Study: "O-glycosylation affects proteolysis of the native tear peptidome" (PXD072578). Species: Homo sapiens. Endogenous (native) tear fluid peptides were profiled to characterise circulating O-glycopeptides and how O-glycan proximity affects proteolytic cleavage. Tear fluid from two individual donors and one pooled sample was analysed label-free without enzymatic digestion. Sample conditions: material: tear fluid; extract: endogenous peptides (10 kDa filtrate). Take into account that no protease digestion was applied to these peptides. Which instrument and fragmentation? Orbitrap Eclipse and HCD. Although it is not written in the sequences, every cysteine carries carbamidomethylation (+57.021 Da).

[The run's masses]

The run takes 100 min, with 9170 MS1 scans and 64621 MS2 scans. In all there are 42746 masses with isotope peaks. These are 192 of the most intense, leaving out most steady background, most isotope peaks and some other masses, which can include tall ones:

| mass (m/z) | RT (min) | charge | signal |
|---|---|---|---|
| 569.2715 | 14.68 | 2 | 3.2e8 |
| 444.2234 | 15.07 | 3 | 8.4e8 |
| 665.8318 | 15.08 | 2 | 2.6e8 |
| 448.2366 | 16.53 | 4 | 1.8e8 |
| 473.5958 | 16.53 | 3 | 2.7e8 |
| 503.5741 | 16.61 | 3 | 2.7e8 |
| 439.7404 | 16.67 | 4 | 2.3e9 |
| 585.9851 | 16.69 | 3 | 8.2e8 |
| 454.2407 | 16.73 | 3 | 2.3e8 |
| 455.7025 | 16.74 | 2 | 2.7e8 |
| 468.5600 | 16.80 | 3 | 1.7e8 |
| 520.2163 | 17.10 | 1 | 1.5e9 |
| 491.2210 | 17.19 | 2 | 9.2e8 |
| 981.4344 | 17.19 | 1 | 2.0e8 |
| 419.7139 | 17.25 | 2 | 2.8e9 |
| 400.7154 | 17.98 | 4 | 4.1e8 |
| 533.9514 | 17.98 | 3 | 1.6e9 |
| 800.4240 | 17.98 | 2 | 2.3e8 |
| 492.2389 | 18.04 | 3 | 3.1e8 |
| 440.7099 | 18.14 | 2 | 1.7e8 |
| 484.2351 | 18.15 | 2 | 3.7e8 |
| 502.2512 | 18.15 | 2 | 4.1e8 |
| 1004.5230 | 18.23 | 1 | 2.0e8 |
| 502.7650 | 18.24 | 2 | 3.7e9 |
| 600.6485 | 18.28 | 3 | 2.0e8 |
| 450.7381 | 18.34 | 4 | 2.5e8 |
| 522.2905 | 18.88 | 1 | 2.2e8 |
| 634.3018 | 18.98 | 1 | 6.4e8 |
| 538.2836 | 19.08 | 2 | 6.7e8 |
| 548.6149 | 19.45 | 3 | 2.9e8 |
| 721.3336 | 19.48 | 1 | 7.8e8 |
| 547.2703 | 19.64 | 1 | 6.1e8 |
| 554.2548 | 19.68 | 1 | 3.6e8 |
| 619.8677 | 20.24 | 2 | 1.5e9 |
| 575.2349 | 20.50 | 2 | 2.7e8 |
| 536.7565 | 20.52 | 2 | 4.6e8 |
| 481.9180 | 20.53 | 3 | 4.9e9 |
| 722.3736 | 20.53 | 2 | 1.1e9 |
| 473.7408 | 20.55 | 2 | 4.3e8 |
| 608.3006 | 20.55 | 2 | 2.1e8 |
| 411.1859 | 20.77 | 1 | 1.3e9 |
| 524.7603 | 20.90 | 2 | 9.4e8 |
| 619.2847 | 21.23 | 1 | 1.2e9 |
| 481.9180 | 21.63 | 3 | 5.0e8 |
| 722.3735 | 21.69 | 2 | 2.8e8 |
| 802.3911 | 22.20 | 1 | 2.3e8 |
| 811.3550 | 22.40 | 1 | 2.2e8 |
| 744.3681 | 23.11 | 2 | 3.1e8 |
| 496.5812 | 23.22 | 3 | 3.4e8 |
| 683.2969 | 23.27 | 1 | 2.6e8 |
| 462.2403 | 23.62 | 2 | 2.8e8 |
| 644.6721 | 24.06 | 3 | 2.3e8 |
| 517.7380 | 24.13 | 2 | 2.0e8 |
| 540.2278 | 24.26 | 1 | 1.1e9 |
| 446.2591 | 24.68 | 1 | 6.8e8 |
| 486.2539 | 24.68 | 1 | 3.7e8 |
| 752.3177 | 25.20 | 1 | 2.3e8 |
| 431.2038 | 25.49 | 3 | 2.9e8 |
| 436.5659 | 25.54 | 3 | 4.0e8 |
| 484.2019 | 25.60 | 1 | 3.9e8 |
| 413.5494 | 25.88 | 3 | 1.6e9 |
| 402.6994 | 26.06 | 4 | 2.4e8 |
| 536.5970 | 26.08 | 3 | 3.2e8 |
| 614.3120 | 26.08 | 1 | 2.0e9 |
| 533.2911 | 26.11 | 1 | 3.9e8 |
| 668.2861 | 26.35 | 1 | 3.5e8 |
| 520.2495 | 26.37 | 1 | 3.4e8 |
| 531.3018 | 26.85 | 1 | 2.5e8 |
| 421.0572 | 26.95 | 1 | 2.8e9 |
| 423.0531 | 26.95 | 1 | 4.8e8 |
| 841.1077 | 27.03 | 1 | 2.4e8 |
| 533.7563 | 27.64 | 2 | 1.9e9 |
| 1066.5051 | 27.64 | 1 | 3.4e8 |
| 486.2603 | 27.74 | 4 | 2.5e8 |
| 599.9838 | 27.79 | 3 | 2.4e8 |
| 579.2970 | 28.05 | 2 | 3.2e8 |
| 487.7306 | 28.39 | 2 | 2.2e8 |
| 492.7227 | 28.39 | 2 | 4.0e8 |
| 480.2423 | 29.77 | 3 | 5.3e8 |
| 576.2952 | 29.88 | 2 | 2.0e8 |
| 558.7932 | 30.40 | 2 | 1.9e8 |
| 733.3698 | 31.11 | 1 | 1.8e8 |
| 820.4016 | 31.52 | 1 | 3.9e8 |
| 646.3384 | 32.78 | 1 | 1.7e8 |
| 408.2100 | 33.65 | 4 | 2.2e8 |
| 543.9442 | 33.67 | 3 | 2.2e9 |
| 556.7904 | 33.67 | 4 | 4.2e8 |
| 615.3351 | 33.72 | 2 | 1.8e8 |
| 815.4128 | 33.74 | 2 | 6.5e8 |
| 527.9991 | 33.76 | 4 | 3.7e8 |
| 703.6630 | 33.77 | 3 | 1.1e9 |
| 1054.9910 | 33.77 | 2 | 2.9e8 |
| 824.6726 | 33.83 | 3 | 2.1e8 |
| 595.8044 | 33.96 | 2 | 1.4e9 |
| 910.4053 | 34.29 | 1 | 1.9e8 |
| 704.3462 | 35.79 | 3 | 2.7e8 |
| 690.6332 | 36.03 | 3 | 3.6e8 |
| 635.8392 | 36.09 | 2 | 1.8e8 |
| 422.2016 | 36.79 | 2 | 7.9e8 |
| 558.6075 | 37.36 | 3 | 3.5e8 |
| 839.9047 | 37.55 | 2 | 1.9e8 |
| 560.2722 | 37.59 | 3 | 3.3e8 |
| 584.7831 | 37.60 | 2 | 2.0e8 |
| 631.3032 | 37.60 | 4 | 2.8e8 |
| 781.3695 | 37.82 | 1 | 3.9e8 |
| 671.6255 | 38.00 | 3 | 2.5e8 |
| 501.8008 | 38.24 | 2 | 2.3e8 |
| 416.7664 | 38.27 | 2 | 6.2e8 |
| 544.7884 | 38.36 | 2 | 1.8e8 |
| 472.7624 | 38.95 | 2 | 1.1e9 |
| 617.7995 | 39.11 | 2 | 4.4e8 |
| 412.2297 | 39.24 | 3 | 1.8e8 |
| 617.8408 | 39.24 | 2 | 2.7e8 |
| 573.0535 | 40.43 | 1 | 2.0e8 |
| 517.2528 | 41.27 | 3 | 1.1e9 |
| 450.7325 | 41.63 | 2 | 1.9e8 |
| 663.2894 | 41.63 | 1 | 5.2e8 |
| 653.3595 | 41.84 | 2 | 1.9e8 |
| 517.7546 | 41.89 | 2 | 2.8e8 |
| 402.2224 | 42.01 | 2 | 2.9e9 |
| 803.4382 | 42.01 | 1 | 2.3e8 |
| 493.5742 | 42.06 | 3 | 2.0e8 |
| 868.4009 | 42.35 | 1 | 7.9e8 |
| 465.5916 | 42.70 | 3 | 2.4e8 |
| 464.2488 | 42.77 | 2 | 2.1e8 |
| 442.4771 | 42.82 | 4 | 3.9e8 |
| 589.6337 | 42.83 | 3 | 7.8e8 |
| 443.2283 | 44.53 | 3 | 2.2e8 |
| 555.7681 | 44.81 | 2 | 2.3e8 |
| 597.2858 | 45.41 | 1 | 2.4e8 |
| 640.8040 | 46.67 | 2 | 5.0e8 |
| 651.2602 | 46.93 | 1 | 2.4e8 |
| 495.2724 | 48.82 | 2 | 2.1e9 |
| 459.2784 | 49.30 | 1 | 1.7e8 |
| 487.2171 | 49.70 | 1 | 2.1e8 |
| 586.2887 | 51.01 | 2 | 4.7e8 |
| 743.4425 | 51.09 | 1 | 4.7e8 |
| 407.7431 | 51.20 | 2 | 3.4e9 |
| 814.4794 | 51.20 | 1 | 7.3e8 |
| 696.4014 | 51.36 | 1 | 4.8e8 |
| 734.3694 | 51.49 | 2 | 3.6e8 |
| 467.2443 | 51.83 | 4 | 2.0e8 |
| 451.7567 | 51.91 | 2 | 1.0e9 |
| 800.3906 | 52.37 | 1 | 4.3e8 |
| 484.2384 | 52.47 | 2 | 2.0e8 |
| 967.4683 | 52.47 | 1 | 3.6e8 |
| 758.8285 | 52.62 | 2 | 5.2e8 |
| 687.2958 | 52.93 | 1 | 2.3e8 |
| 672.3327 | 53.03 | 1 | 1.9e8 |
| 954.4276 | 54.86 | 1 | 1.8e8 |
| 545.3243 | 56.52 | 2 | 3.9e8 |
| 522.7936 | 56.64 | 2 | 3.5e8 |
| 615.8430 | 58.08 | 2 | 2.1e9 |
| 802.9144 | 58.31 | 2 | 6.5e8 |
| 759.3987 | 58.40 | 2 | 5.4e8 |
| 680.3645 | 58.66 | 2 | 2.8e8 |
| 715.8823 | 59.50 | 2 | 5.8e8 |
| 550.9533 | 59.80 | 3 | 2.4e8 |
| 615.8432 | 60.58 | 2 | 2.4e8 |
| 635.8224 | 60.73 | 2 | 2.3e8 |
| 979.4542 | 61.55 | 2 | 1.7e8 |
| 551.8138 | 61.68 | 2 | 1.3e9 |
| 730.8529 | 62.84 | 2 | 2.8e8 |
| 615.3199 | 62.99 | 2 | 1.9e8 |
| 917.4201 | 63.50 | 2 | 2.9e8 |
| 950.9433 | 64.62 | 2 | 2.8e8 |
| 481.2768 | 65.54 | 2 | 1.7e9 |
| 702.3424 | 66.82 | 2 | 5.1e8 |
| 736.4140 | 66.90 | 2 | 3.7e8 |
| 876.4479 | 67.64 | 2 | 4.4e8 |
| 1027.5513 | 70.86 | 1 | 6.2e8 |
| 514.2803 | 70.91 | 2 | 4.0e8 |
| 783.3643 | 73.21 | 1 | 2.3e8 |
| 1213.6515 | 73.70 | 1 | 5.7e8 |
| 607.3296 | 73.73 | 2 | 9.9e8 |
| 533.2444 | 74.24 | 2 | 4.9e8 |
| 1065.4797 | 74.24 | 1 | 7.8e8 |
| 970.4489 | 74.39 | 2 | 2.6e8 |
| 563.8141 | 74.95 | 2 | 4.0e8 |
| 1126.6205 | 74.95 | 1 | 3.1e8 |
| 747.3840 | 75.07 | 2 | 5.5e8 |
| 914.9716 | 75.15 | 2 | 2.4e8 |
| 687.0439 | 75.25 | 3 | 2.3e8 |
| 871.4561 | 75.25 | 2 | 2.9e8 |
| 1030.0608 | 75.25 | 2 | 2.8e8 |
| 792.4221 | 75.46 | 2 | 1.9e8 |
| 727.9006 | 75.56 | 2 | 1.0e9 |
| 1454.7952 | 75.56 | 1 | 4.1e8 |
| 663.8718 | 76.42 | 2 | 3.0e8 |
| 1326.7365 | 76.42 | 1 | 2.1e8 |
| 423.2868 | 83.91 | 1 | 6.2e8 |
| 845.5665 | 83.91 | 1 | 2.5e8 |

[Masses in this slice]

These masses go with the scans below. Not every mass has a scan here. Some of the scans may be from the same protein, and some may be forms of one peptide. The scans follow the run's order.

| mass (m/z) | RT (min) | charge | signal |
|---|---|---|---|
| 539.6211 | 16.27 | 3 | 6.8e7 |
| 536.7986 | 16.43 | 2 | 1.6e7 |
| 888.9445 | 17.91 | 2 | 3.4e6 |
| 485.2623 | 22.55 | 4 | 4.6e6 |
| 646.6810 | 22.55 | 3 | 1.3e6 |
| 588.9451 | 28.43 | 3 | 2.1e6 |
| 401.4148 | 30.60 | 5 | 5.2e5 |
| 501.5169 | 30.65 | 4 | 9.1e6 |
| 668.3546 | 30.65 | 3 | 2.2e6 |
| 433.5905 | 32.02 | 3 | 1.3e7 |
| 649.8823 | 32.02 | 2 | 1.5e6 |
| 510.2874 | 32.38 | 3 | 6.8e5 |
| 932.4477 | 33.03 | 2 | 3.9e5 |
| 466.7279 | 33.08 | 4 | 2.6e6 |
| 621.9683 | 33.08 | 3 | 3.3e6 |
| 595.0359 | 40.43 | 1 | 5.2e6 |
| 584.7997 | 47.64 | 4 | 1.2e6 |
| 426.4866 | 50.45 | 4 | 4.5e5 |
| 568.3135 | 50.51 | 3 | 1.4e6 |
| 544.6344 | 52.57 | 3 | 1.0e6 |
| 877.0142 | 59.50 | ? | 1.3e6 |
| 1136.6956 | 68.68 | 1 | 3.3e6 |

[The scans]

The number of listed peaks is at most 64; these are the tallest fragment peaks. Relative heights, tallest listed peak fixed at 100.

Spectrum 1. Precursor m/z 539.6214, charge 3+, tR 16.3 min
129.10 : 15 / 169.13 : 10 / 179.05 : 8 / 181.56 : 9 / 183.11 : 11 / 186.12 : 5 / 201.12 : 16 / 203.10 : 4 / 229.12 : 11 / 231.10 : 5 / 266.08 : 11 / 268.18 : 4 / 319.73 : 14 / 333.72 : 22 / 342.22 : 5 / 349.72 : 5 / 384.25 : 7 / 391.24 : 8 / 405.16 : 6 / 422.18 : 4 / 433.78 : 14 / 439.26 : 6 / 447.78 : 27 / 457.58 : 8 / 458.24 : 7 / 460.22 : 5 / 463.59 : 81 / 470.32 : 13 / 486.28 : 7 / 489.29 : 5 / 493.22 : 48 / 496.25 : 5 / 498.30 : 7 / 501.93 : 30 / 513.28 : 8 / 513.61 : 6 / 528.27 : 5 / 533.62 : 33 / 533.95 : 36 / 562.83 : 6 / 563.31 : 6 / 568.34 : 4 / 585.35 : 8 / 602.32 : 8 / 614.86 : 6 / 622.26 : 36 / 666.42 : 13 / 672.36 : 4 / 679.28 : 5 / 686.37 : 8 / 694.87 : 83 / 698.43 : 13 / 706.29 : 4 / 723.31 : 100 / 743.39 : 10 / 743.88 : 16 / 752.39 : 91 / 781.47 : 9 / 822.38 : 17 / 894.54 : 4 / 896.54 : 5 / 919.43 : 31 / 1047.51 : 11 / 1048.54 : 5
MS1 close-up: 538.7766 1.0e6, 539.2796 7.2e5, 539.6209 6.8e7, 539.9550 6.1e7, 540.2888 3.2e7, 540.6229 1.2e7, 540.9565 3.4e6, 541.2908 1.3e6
Labelled peaks: 179.05: y1, 266.08: y2, 422.18: y3, 493.22: y4, 622.26: y5, 723.31: y6, 822.38: y7, 919.43: y8, 460.22: y8++, 1047.51: y9, 602.32: y10++, 694.87: y12++, 463.59: y12+++, 752.39: y13++, 501.93: y13+++, 229.12: b2, 698.43: b6, 349.72: b6++, 894.54: b8, 447.78: b8++, 498.30: b9++, 562.83: b10++, 405.16: y3-NH3, 706.29: y6-NH3, 686.37: y12-NH3++, 743.39: y13-H2O++, 743.88: y13-NH3++, 439.26: b8-NH3++, 489.29: b9-H2O++, 201.12: a2, 533.62: precursor-H2O+++, 533.95: precursor-NH3+++, 186.12: internal GK, 203.10: internal TE-CO, 231.10: internal TE, 342.22: internal GKR, 458.24: internal TEAR, 470.32: internal GKRK
Best candidate: LDGKRKPVTEARSC
ID confidence: almost certain, 99%
Alternatives: none in contention

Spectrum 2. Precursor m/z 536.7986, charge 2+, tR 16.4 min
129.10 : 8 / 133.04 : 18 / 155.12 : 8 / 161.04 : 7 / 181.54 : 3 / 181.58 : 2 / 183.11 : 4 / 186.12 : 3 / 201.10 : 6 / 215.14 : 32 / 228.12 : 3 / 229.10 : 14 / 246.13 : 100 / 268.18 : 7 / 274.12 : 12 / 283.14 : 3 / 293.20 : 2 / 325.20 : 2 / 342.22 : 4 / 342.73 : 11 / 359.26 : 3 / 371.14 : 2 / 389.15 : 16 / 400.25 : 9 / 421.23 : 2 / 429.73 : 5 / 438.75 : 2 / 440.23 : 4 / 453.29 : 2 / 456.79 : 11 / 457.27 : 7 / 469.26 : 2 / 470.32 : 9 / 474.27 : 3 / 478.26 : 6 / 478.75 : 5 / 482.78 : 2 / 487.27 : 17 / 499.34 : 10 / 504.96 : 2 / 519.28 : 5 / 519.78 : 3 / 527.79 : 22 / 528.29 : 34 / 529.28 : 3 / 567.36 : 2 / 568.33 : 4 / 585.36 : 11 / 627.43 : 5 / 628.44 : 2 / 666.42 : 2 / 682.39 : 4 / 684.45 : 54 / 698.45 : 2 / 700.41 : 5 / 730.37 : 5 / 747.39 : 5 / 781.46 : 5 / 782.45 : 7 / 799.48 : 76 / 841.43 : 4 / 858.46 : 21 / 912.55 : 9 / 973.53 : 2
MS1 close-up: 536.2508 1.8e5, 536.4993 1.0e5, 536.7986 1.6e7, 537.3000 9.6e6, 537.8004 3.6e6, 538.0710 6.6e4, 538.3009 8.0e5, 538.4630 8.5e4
Labelled peaks: 215.14: y2, 499.34: y4, 627.43: y5, 684.45: y6, 342.73: y6++, 799.48: y7, 400.25: y7++, 912.55: y8, 456.79: y8++, 274.12: b2, 389.15: b3, 730.37: b6, 858.46: b7, 429.73: b7++, 478.26: b8++, 781.46: y7-H2O, 782.45: y7-NH3, 371.14: b3-H2O, 841.43: b7-NH3, 421.23: b7-NH3++, 469.26: b8-H2O++, 133.04: a1, 246.13: a2, 527.79: precursor-H2O++, 528.29: precursor-NH3++, 186.12: internal GK, 342.22: internal GKR, 470.32: internal GKRK
Best candidate: CLDGKRKPV
ID confidence: almost certain, 99%
Alternatives: none in contention

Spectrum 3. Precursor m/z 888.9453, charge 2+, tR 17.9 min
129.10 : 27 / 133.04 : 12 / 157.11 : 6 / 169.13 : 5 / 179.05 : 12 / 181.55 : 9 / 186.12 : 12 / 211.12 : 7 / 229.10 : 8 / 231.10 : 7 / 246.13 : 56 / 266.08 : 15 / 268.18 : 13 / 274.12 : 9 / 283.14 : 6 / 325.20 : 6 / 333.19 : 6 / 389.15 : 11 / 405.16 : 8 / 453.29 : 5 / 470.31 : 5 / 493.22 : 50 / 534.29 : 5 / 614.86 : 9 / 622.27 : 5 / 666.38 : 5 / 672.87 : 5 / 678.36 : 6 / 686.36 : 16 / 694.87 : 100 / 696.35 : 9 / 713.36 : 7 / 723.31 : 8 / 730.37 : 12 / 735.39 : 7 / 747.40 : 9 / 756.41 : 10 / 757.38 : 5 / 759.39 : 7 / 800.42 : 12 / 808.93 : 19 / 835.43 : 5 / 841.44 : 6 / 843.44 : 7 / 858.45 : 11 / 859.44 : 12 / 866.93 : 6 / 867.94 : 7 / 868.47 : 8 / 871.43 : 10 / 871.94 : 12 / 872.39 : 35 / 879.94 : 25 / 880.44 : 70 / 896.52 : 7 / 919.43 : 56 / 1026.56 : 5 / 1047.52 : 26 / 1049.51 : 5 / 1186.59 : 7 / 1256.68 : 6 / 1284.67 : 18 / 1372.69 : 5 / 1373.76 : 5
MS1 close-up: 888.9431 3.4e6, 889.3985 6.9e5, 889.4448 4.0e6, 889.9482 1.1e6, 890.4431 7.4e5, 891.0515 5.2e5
Relative to scan 1, this peptide measures about 160.03 Da heavier. The peaks in common include scan 1's y1, y2, y4, y5, y6, y8, y9 and y12++. Moved by the same mass: that scan's b2 to 389.15 (b3 here), b6 to 858.45 (b7 here).
Labelled peaks: 179.05: y1, 266.08: y2, 493.22: y4, 622.27: y5, 723.31: y6, 919.43: y8, 1047.52: y9, 666.38: y11++, 694.87: y12++, 808.93: y14++, 274.12: b2, 389.15: b3, 730.37: b6, 858.45: b7, 1284.67: b11, 678.36: b12++, 756.41: b13++, 405.16: y3-NH3, 1186.59: y10-NH3, 686.36: y12-NH3++, 800.42: y14-NH3++, 841.44: b7-NH3, 747.40: b13-H2O++, 133.04: a1, 246.13: a2, 1256.68: a11, 879.94: precursor-H2O++, 880.44: precursor-NH3++, 186.12: internal GK, 231.10: internal TE
Best candidate: CLDGKRKPVTEARSC
ID confidence: almost certain, 99%
Alternatives: none in contention

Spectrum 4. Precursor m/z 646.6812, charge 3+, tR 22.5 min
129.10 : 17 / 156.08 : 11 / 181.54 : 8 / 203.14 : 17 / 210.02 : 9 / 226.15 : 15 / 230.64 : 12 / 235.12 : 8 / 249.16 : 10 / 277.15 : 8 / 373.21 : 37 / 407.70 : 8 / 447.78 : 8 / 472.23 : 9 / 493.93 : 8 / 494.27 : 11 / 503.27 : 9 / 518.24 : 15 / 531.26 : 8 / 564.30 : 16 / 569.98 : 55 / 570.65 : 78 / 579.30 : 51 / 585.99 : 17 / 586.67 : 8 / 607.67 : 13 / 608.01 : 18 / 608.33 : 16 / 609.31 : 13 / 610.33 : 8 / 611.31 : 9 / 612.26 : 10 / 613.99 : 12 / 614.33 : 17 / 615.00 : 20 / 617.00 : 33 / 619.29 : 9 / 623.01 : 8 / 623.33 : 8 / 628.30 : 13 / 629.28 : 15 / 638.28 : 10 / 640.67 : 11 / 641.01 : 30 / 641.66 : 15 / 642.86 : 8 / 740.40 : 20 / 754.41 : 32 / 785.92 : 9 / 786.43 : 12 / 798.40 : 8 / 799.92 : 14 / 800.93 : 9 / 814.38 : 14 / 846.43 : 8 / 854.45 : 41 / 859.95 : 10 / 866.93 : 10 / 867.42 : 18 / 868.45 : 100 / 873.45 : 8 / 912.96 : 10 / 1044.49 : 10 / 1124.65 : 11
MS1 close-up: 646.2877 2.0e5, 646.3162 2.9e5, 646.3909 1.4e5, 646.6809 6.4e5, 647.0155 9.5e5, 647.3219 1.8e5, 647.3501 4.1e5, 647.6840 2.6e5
Relative to scan 1, this peptide measures about 321.18 Da heavier. Recurring here: that scan's b8++. Shifted by that mass, divided by the ion's charge: scan 1's y6 to 1044.49 (y9 here), y12+++ to 570.65 (y15+++ here), y13++ to 912.96 (y16++ here).
Labelled peaks: 203.14: y2, 407.70: y7++, 472.23: y8++, 1044.49: y9, 570.65: y15+++, 912.96: y16++, 447.78: b8++, 1124.65: b10, 799.92: b14++, 868.45: b15++, 859.95: b15-NH3++, 640.67: precursor-H2O+++, 641.01: precursor-NH3+++
Best candidate: LDGKRKPVTEARSCHLA
ID confidence: highly likely, 90%
Alternatives: none in contention

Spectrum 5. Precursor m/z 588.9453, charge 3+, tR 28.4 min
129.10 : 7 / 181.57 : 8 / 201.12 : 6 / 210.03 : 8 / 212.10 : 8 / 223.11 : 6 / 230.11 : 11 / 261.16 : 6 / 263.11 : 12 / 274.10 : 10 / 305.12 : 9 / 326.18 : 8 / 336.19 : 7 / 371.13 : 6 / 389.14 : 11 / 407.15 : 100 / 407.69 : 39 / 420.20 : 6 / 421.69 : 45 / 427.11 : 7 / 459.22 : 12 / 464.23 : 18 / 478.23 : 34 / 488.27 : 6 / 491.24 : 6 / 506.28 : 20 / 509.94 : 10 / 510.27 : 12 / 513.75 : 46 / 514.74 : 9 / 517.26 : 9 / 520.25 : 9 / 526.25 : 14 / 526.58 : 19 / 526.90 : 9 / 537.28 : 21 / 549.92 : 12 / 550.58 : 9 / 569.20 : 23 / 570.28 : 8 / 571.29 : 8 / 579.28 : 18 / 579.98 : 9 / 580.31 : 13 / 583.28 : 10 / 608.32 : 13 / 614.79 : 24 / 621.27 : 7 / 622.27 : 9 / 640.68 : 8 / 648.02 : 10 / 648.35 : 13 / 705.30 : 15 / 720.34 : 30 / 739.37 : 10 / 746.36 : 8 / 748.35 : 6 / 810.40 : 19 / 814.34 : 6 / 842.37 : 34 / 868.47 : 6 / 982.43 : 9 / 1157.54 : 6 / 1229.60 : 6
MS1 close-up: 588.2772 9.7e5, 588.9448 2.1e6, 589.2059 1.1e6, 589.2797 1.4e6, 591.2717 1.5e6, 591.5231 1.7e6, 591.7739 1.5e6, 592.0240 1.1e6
Labelled peaks: 326.18: y3, 537.28: y5, 608.32: y6, 739.37: y7, 810.40: y8, 705.30: b6, 842.37: b7, 421.69: b7++, 478.23: b8++, 513.75: b9++, 1157.54: b10, 614.79: b11++, 720.34: b13++, 212.10: y4-NH3++, 520.25: y5-NH3, 583.28: precursor-NH3+++, 420.20: internal APNH
Best candidate: TEARSCHLAMAPNHAV
ID confidence: highly likely, 90%
Alternatives: none in contention

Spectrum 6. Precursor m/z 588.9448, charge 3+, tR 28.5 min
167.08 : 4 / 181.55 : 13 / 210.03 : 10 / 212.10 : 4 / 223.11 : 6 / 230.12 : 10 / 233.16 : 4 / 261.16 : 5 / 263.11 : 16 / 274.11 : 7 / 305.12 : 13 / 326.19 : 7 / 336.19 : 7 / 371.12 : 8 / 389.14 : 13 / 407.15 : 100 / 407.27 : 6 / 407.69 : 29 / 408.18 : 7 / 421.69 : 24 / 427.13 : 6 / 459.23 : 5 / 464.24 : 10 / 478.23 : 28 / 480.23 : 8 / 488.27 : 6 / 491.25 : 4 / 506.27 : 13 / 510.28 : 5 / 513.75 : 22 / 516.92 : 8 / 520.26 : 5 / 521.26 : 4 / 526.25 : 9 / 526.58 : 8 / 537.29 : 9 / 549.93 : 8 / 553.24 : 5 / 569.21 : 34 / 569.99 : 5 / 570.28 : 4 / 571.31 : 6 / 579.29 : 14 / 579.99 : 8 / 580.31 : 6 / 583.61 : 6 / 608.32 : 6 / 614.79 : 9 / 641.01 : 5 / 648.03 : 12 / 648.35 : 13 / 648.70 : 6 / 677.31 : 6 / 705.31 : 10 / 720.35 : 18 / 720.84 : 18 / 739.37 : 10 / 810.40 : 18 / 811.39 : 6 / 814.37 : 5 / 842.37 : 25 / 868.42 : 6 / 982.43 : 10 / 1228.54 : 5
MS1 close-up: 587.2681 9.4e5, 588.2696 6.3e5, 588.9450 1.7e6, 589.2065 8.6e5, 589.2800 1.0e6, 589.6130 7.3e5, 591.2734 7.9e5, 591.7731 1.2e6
Same precursor as scan 5 and at about the same time. The peaks in common include that scan's b9++, b11++, b13++, y3, y5, y6, y7 and y8.
Labelled peaks: 326.19: y3, 537.29: y5, 608.32: y6, 739.37: y7, 810.40: y8, 705.31: b6, 842.37: b7, 421.69: b7++, 478.23: b8++, 513.75: b9++, 614.79: b11++, 720.35: b13++, 212.10: y4-NH3++, 520.26: y5-NH3, 677.31: a6, 814.37: a7
Best candidate: TEARSCHLAMAPNHAV
ID confidence: highly likely, 90%
Alternatives: none in contention

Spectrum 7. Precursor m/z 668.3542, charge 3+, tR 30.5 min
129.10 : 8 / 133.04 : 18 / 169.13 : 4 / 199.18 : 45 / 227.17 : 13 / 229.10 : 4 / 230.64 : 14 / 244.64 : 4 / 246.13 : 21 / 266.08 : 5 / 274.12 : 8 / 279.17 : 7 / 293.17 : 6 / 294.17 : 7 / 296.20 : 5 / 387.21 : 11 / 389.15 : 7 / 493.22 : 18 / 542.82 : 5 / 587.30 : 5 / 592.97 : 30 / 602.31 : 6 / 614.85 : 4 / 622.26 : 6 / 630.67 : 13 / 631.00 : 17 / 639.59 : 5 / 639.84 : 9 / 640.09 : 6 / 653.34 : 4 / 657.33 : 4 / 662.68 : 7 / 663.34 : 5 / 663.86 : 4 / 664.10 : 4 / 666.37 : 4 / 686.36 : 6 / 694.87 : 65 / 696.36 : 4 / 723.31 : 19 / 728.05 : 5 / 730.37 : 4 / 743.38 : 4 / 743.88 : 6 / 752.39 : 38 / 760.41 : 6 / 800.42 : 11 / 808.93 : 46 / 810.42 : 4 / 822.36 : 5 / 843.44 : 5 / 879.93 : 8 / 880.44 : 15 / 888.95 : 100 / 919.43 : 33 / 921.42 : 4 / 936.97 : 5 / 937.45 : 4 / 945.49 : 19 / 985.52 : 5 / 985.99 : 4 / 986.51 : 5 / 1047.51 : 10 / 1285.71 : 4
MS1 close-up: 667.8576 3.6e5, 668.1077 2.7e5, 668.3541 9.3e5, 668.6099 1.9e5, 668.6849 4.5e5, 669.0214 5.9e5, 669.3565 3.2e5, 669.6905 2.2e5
Relative to scan 3, this peptide measures about 226.16 Da heavier. Shared peaks include scan 3's y2, y4, y5, y6, y8, y11++, y12++ and y14++.
Labelled peaks: 266.08: y2, 493.22: y4, 622.26: y5, 723.31: y6, 822.36: y7, 919.43: y8, 602.31: y10++, 666.37: y11++, 694.87: y12++, 752.39: y13++, 808.93: y14++, 888.95: y15++, 592.97: y15+++, 945.49: y16++, 227.17: b2, 387.21: b3, 800.42: b7, 542.82: b9++, 686.36: y12-NH3++, 743.38: y13-H2O++, 743.88: y13-NH3++, 879.93: y15-H2O++, 880.44: y15-NH3++, 936.97: y16-NH3++, 199.18: a2, 662.68: precursor-NH3+++, 246.13: internal LC-CO, 274.12: internal LC, 389.15: internal CLD, 133.04: C(cam) immonium
Best candidate: LLCLDGKRKPVTEARSC
ID confidence: almost certain, 99%
Alternatives: none in contention

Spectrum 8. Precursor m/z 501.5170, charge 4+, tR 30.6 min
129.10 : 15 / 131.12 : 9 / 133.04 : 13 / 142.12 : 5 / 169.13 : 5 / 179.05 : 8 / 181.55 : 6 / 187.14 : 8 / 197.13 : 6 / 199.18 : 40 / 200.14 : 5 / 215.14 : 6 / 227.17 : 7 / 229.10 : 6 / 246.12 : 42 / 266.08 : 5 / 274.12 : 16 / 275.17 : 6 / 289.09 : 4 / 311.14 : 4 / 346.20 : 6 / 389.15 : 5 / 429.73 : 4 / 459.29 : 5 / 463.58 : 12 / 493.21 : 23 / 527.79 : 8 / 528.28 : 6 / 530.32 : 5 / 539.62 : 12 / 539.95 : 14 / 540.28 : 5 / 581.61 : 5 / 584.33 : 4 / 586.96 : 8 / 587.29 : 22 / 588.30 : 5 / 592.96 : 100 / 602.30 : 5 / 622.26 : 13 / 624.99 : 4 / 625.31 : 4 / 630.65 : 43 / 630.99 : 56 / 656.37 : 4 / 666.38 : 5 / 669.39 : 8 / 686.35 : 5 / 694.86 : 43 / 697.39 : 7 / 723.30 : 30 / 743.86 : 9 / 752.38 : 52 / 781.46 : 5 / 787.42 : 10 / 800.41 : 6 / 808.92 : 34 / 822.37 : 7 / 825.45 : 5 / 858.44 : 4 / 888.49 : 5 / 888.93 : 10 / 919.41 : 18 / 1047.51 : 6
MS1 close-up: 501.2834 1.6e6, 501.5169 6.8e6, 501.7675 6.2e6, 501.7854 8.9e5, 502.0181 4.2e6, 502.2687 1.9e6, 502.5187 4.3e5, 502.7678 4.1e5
The same neutral mass as scan 7, at another charge and at about the same time. The peaks in common include that scan's y7, y8, y10++, y12++, y13++, y14++, y15++ and y15+++.
Labelled peaks: 179.05: y1, 266.08: y2, 493.21: y4, 622.26: y5, 723.30: y6, 822.37: y7, 919.41: y8, 1047.51: y9, 602.30: y10++, 694.86: y12++, 463.58: y12+++, 752.38: y13++, 808.92: y14++, 539.62: y14+++, 888.93: y15++, 592.96: y15+++, 630.65: y16+++, 227.17: b2, 686.35: y12-NH3++, 743.86: y13-NH3++, 800.41: y14-NH3++, 199.18: a2, 169.13: internal PV-CO, 197.13: internal PV, 246.12: internal LC-CO, 274.12: internal LC, 389.15: internal CLD, 133.04: C(cam) immonium, 539.95: y14+++ isotope, 630.99: y16+++ isotope
Best candidate: LLCLDGKRKPVTEARSC
ID confidence: almost certain, 99%
Alternatives: none in contention

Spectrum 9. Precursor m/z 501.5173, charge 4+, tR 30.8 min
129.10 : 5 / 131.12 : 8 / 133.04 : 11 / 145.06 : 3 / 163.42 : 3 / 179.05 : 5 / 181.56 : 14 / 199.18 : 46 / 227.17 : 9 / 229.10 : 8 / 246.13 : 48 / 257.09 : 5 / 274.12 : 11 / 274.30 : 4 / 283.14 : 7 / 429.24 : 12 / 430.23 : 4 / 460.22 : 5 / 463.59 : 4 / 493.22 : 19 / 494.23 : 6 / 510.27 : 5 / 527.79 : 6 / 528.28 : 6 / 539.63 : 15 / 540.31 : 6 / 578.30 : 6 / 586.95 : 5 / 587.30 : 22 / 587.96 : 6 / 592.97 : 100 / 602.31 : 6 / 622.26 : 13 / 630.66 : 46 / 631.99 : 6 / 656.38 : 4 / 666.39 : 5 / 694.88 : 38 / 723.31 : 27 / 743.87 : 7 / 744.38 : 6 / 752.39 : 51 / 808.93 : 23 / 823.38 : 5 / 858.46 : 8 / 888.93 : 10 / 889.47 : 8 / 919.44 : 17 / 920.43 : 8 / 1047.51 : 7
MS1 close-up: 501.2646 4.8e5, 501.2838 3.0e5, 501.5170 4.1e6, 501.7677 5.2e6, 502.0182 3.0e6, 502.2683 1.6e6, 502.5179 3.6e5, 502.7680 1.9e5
Same neutral mass as scan 7, at another charge and at about the same time. Recurring here: scan 7's y6, y8, y10++, y12++, y13++, y14++, y15++ and y15+++.
Labelled peaks: 179.05: y1, 493.22: y4, 622.26: y5, 723.31: y6, 919.44: y8, 460.22: y8++, 1047.51: y9, 602.31: y10++, 694.88: y12++, 463.59: y12+++, 752.39: y13++, 808.93: y14++, 539.63: y14+++, 888.93: y15++, 592.97: y15+++, 630.66: y16+++, 227.17: b2, 743.87: y13-NH3++, 199.18: a2, 246.13: internal LC-CO, 274.12: internal LC, 133.04: C(cam) immonium
Best candidate: LLCLDGKRKPVTEARSC
ID confidence: almost certain, 99%
Alternatives: none in contention

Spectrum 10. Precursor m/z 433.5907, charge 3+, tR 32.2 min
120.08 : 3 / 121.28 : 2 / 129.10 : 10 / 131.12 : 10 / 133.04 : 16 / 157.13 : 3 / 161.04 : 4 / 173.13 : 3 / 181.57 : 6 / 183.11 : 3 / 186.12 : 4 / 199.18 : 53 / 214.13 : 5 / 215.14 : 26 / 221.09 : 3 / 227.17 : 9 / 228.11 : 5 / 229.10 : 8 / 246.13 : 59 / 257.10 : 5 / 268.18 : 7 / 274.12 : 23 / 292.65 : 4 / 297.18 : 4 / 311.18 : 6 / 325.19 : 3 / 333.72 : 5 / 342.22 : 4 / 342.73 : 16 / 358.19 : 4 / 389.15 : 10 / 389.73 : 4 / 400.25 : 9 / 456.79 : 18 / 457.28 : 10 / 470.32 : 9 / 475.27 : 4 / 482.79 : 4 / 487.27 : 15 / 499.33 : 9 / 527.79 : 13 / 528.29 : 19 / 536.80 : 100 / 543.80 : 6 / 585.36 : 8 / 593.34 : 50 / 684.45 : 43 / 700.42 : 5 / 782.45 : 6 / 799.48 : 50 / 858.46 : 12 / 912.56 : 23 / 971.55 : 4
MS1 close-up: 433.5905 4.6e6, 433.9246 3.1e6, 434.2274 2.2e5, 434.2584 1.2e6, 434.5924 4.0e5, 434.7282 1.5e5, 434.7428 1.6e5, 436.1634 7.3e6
Compared with scan 2, the neutral mass is about 226.17 Da heavier. Recurring here: scan 2's y2, y4, y6, y6++, y7, y7++, y8 and y8++.
Labelled peaks: 215.14: y2, 499.33: y4, 684.45: y6, 342.73: y6++, 799.48: y7, 400.25: y7++, 912.56: y8, 456.79: y8++, 536.80: y9++, 593.34: y10++, 227.17: b2, 782.45: y7-NH3, 527.79: y9-H2O++, 528.29: y9-NH3++, 199.18: a2, 186.12: internal GK, 246.13: internal LC-CO, 274.12: internal LC, 389.15: internal CLD, 470.32: internal GKRK, 133.04: C(cam) immonium
Best candidate: LLCLDGKRKPV
ID confidence: almost certain, 99%
Alternatives: none in contention

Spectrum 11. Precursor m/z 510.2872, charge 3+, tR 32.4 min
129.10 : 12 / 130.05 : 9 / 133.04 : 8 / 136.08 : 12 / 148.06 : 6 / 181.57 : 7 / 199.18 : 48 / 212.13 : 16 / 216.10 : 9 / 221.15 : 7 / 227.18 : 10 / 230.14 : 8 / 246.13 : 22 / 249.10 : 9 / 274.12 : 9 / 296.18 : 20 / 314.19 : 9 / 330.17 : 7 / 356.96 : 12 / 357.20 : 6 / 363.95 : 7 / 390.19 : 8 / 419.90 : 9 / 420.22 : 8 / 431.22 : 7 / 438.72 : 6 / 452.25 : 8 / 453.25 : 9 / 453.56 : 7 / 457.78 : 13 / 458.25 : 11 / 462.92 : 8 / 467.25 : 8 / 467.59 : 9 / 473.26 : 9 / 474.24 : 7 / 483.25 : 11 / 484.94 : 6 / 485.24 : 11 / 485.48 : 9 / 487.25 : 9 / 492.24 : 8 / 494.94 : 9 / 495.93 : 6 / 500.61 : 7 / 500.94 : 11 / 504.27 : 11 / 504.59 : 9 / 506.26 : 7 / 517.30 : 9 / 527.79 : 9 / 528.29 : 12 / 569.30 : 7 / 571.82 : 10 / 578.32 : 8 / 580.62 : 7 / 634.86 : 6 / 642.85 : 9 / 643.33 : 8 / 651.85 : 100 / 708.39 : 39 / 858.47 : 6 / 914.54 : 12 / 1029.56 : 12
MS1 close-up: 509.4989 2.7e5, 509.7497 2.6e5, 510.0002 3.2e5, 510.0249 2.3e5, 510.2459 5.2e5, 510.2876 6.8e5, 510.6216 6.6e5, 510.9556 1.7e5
Against scan 10, the neutral mass is about 230.09 Da heavier. Shared peaks include scan 10's b2. Moved by the same mass, divided by the ion's charge: that scan's y6 to 914.54 (y8 here), y6++ to 457.78 (y8++ here), y7 to 1029.56 (y9 here), y8++ to 571.82 (y10++ here), y9++ to 651.85 (y11++ here).
Labelled peaks: 148.06: y1, 249.10: y2, 914.54: y8, 457.78: y8++, 1029.56: y9, 571.82: y10++, 651.85: y11++, 708.39: y12++, 227.18: b2, 130.05: y1-H2O, 642.85: y11-H2O++, 643.33: y11-NH3++, 199.18: a2, 133.04: C(cam) immonium
Best candidate: LLCLDGKRKPVTE
ID confidence: almost certain, 99%
Alternatives: none in contention

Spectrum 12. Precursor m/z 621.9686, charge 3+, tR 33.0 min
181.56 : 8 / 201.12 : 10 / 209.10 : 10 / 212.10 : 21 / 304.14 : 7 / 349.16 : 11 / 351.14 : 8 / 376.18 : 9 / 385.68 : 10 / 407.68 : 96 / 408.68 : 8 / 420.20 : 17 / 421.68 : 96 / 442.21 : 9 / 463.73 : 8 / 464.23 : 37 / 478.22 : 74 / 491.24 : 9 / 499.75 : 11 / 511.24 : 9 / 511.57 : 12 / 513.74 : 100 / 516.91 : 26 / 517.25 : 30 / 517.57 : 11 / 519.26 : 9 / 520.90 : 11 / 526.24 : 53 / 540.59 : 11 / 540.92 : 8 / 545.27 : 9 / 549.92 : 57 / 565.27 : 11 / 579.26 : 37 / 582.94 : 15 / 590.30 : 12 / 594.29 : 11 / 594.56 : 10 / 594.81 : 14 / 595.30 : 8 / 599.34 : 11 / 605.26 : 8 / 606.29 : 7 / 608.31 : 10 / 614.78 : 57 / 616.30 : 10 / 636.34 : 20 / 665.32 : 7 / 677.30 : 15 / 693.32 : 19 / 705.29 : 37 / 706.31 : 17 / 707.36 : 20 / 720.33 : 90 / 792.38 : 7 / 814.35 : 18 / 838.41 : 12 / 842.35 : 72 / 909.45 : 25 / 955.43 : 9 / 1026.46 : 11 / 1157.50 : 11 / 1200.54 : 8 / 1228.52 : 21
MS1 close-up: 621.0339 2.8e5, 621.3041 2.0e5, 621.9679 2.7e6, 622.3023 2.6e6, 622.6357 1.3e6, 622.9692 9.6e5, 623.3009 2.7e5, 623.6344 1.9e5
Relative to scan 5, this peptide measures about 99.07 Da heavier. Recurring here: that scan's b6, b7, b7++, b8++, b9++, b11++ and b13++. Shifted by that mass: scan 5's y5 to 636.34 (y6 here), y8 to 909.45 (y9 here).
Labelled peaks: 636.34: y6, 838.41: y8, 909.45: y9, 545.27: b5, 705.29: b6, 842.35: b7, 421.68: b7++, 955.43: b8, 478.22: b8++, 1026.46: b9, 513.74: b9++, 1157.50: b10, 579.26: b10++, 1228.52: b11, 614.78: b11++, 720.33: b13++, 677.30: a6, 814.35: a7, 1200.54: a11, 616.30: precursor-NH3+++, 209.10: internal HA, 212.10: internal PN, 420.20: internal APNH, 519.26: internal PNHAV
Best candidate: TEARSCHLAMAPNHAVV
ID confidence: almost certain, 99%
Alternatives: none in contention

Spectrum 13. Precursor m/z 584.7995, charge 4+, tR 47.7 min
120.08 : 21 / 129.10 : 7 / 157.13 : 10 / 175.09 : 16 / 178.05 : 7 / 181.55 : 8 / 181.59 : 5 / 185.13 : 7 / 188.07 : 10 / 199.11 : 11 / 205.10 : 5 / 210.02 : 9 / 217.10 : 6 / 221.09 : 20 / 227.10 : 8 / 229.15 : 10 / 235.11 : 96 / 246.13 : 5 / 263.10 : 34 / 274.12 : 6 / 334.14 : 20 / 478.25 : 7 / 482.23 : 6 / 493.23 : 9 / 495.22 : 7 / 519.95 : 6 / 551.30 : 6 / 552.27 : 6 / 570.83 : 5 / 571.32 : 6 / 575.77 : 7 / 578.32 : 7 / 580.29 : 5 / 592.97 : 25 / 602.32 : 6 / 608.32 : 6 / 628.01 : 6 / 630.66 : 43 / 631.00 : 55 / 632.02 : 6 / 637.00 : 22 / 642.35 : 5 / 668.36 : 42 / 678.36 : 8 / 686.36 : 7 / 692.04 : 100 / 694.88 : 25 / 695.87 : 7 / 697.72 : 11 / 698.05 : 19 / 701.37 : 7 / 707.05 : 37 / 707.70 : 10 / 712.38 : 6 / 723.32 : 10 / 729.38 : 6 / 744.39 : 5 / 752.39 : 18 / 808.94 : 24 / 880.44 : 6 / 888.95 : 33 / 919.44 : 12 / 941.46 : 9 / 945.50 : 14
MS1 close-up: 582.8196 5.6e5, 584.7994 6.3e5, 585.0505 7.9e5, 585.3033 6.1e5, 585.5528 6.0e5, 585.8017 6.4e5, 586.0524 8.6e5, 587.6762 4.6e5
Against scan 7, the neutral mass is about 333.13 Da heavier. Shared peaks include scan 7's y8, y10++, y12++, y13++, y14++, y15++, y15+++ and y16++.
Labelled peaks: 493.23: y4, 723.32: y6, 919.44: y8, 602.32: y10++, 694.88: y12++, 752.39: y13++, 808.94: y14++, 888.95: y15++, 592.97: y15+++, 945.50: y16++, 630.66: y16+++, 668.36: y17+++, 692.04: y18+++, 263.10: b2, 334.14: b3, 686.36: y12-NH3++, 880.44: y15-NH3++, 235.11: a2, 246.13: internal LC-CO, 274.12: internal LC, 120.08: F immonium, 631.00: y16+++ isotope
Best candidate: DFALLCLDGKRKPVTEARSC
ID confidence: almost certain, 99%
Alternatives: none in contention

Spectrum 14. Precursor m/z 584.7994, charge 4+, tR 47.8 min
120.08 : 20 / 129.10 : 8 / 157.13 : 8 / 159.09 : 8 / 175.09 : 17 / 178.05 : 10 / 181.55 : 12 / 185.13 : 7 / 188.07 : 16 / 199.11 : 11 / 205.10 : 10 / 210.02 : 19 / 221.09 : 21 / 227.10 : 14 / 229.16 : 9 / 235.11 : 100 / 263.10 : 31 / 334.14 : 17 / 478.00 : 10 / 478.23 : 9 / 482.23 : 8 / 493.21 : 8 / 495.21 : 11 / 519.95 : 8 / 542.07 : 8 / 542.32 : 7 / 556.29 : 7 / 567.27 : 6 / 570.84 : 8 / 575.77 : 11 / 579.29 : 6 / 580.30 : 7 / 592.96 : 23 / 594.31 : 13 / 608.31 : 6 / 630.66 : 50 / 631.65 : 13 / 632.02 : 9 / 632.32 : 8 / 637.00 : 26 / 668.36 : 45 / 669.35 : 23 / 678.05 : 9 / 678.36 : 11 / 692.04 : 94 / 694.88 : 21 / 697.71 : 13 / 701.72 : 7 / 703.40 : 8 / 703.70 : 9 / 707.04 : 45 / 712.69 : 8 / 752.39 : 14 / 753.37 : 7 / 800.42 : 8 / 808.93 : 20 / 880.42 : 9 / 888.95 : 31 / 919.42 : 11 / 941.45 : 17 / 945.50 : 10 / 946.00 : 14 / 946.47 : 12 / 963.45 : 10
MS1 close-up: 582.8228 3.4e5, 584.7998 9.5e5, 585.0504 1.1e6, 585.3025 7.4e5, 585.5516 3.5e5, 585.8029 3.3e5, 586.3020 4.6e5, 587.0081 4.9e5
Same precursor as scan 13 and at about the same time. Recurring here: scan 13's y13++, y14++, y15++, y15+++, y16++, y16+++, y17+++ and y18+++.
Labelled peaks: 493.21: y4, 919.42: y8, 694.88: y12++, 752.39: y13++, 808.93: y14++, 888.95: y15++, 592.96: y15+++, 945.50: y16++, 630.66: y16+++, 668.36: y17+++, 692.04: y18+++, 263.10: b2, 334.14: b3, 800.42: y14-NH3++, 235.11: a2, 580.30: precursor-H2O++++, 120.08: F immonium, 946.00: y16++ isotope
Best candidate: DFALLCLDGKRKPVTEARSC
ID confidence: highly likely, 90%
Alternatives: none in contention

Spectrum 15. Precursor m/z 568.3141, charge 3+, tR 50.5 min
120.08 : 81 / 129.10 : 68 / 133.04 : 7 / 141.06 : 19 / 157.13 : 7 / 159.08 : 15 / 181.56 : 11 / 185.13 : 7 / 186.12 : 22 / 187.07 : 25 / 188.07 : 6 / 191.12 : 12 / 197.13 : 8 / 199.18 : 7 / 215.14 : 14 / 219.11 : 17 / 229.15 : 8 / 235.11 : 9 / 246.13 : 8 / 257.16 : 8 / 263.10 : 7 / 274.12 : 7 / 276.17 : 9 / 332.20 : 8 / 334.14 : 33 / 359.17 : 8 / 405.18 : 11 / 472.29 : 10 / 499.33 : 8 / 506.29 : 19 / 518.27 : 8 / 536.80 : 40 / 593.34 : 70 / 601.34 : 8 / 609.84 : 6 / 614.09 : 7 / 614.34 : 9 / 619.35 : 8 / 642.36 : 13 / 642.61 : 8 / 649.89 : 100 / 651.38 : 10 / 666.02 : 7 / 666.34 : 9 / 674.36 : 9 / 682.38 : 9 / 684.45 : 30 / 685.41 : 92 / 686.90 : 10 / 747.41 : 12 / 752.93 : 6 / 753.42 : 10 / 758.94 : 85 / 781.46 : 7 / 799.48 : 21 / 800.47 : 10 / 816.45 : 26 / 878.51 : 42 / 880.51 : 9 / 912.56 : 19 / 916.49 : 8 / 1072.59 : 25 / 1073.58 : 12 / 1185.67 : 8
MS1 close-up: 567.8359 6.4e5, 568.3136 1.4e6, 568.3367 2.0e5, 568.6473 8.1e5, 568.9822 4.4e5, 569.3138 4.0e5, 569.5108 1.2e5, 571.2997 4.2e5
Compared with scan 10, the neutral mass is about 404.17 Da heavier. The peaks in common include that scan's y2, y4, y6, y7, y8, y9++ and y10++.
Labelled peaks: 215.14: y2, 499.33: y4, 684.45: y6, 799.48: y7, 912.56: y8, 1072.59: y9, 536.80: y9++, 1185.67: y10, 593.34: y10++, 649.89: y11++, 685.41: y12++, 758.94: y13++, 506.29: y13+++, 816.45: y14++, 187.07: b2, 334.14: b3, 405.18: b4, 197.13: y2-H2O, 781.46: y7-H2O, 159.08: a2, 157.13: internal AL-CO, 185.13: internal AL, 186.12: internal GK, 191.12: internal FA-CO, 219.11: internal FA, 246.13: internal LC-CO, 274.12: internal LC, 332.20: internal FAL, 120.08: F immonium, 133.04: C(cam) immonium
Best candidate: ADFALLCLDGKRKPV
ID confidence: almost certain, 99%
Alternatives: none in contention

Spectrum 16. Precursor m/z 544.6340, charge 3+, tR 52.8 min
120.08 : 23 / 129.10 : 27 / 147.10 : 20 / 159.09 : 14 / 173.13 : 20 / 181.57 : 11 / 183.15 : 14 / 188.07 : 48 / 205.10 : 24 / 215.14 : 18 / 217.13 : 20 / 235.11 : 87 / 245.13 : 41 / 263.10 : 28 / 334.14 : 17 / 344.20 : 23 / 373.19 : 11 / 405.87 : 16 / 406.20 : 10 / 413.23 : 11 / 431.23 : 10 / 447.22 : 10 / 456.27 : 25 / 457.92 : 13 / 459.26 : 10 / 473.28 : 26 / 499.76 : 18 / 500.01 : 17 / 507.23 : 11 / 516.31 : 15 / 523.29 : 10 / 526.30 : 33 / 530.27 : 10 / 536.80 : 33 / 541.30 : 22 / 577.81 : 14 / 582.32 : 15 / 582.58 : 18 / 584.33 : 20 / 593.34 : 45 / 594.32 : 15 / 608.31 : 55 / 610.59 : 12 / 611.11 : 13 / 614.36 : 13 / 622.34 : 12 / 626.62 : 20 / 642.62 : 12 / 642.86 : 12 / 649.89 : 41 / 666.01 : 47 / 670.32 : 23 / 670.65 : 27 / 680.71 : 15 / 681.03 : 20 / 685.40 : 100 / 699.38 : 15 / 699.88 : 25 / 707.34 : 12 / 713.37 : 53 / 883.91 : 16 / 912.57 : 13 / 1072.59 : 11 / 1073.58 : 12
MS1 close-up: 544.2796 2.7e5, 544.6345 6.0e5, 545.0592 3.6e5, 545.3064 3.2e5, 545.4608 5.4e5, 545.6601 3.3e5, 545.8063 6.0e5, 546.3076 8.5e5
Relative to scan 15, the neutral mass is about 71.04 Da lighter. The peaks in common include scan 15's y2, y8, y9, y9++, y10++, y11++ and y12++. Moved by the same mass: that scan's b3 to 263.10 (b2 here), b4 to 334.14 (b3 here).
Labelled peaks: 215.14: y2, 912.57: y8, 1072.59: y9, 536.80: y9++, 593.34: y10++, 649.89: y11++, 685.40: y12++, 263.10: b2, 334.14: b3, 447.22: b4, 584.33: y10-H2O++, 235.11: a2, 120.08: F immonium
Best candidate: DFALLCLDGKRKPV
ID confidence: highly likely, 90%
Alternatives: none in contention

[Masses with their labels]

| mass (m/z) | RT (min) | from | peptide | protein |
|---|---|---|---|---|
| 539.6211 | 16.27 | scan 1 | LDGKRKPVTEARSC | LTF |
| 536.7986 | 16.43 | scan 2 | CLDGKRKPV | LTF |
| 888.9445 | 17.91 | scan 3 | CLDGKRKPVTEARSC | LTF |
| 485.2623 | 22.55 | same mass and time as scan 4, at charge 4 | LDGKRKPVTEARSCHLA | LTF |
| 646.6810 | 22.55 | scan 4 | LDGKRKPVTEARSCHLA | LTF |
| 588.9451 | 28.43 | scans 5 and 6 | TEARSCHLAMAPNHAV | LTF |
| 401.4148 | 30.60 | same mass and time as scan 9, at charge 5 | LLCLDGKRKPVTEARSC | LTF |
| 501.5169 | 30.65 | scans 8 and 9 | LLCLDGKRKPVTEARSC | LTF |
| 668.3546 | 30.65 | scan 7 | LLCLDGKRKPVTEARSC | LTF |
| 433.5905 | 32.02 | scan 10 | LLCLDGKRKPV | LTF |
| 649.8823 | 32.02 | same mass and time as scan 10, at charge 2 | LLCLDGKRKPV | LTF |
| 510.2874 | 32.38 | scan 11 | LLCLDGKRKPVTE | LTF |
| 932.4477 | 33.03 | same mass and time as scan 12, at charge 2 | TEARSCHLAMAPNHAVV | LTF |
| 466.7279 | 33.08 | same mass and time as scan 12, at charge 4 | TEARSCHLAMAPNHAVV | LTF |
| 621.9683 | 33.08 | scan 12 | TEARSCHLAMAPNHAVV | LTF |
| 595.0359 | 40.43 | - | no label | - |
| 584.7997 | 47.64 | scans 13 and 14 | DFALLCLDGKRKPVTEARSC | LTF |
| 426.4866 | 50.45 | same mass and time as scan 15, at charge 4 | ADFALLCLDGKRKPV | LTF |
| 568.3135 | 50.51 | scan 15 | ADFALLCLDGKRKPV | LTF |
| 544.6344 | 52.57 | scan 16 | DFALLCLDGKRKPV | LTF |
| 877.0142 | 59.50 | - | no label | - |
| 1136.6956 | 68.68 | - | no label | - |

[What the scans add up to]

- Scans 1, 2, 3, 4, 5, 6, 7, 8, 9, 10, 11, 12, 13, 14, 15 and 16: 12 peptides of Lactotransferrin (LTF, P02788). These scans cover residues 588-619 of its 710 residues.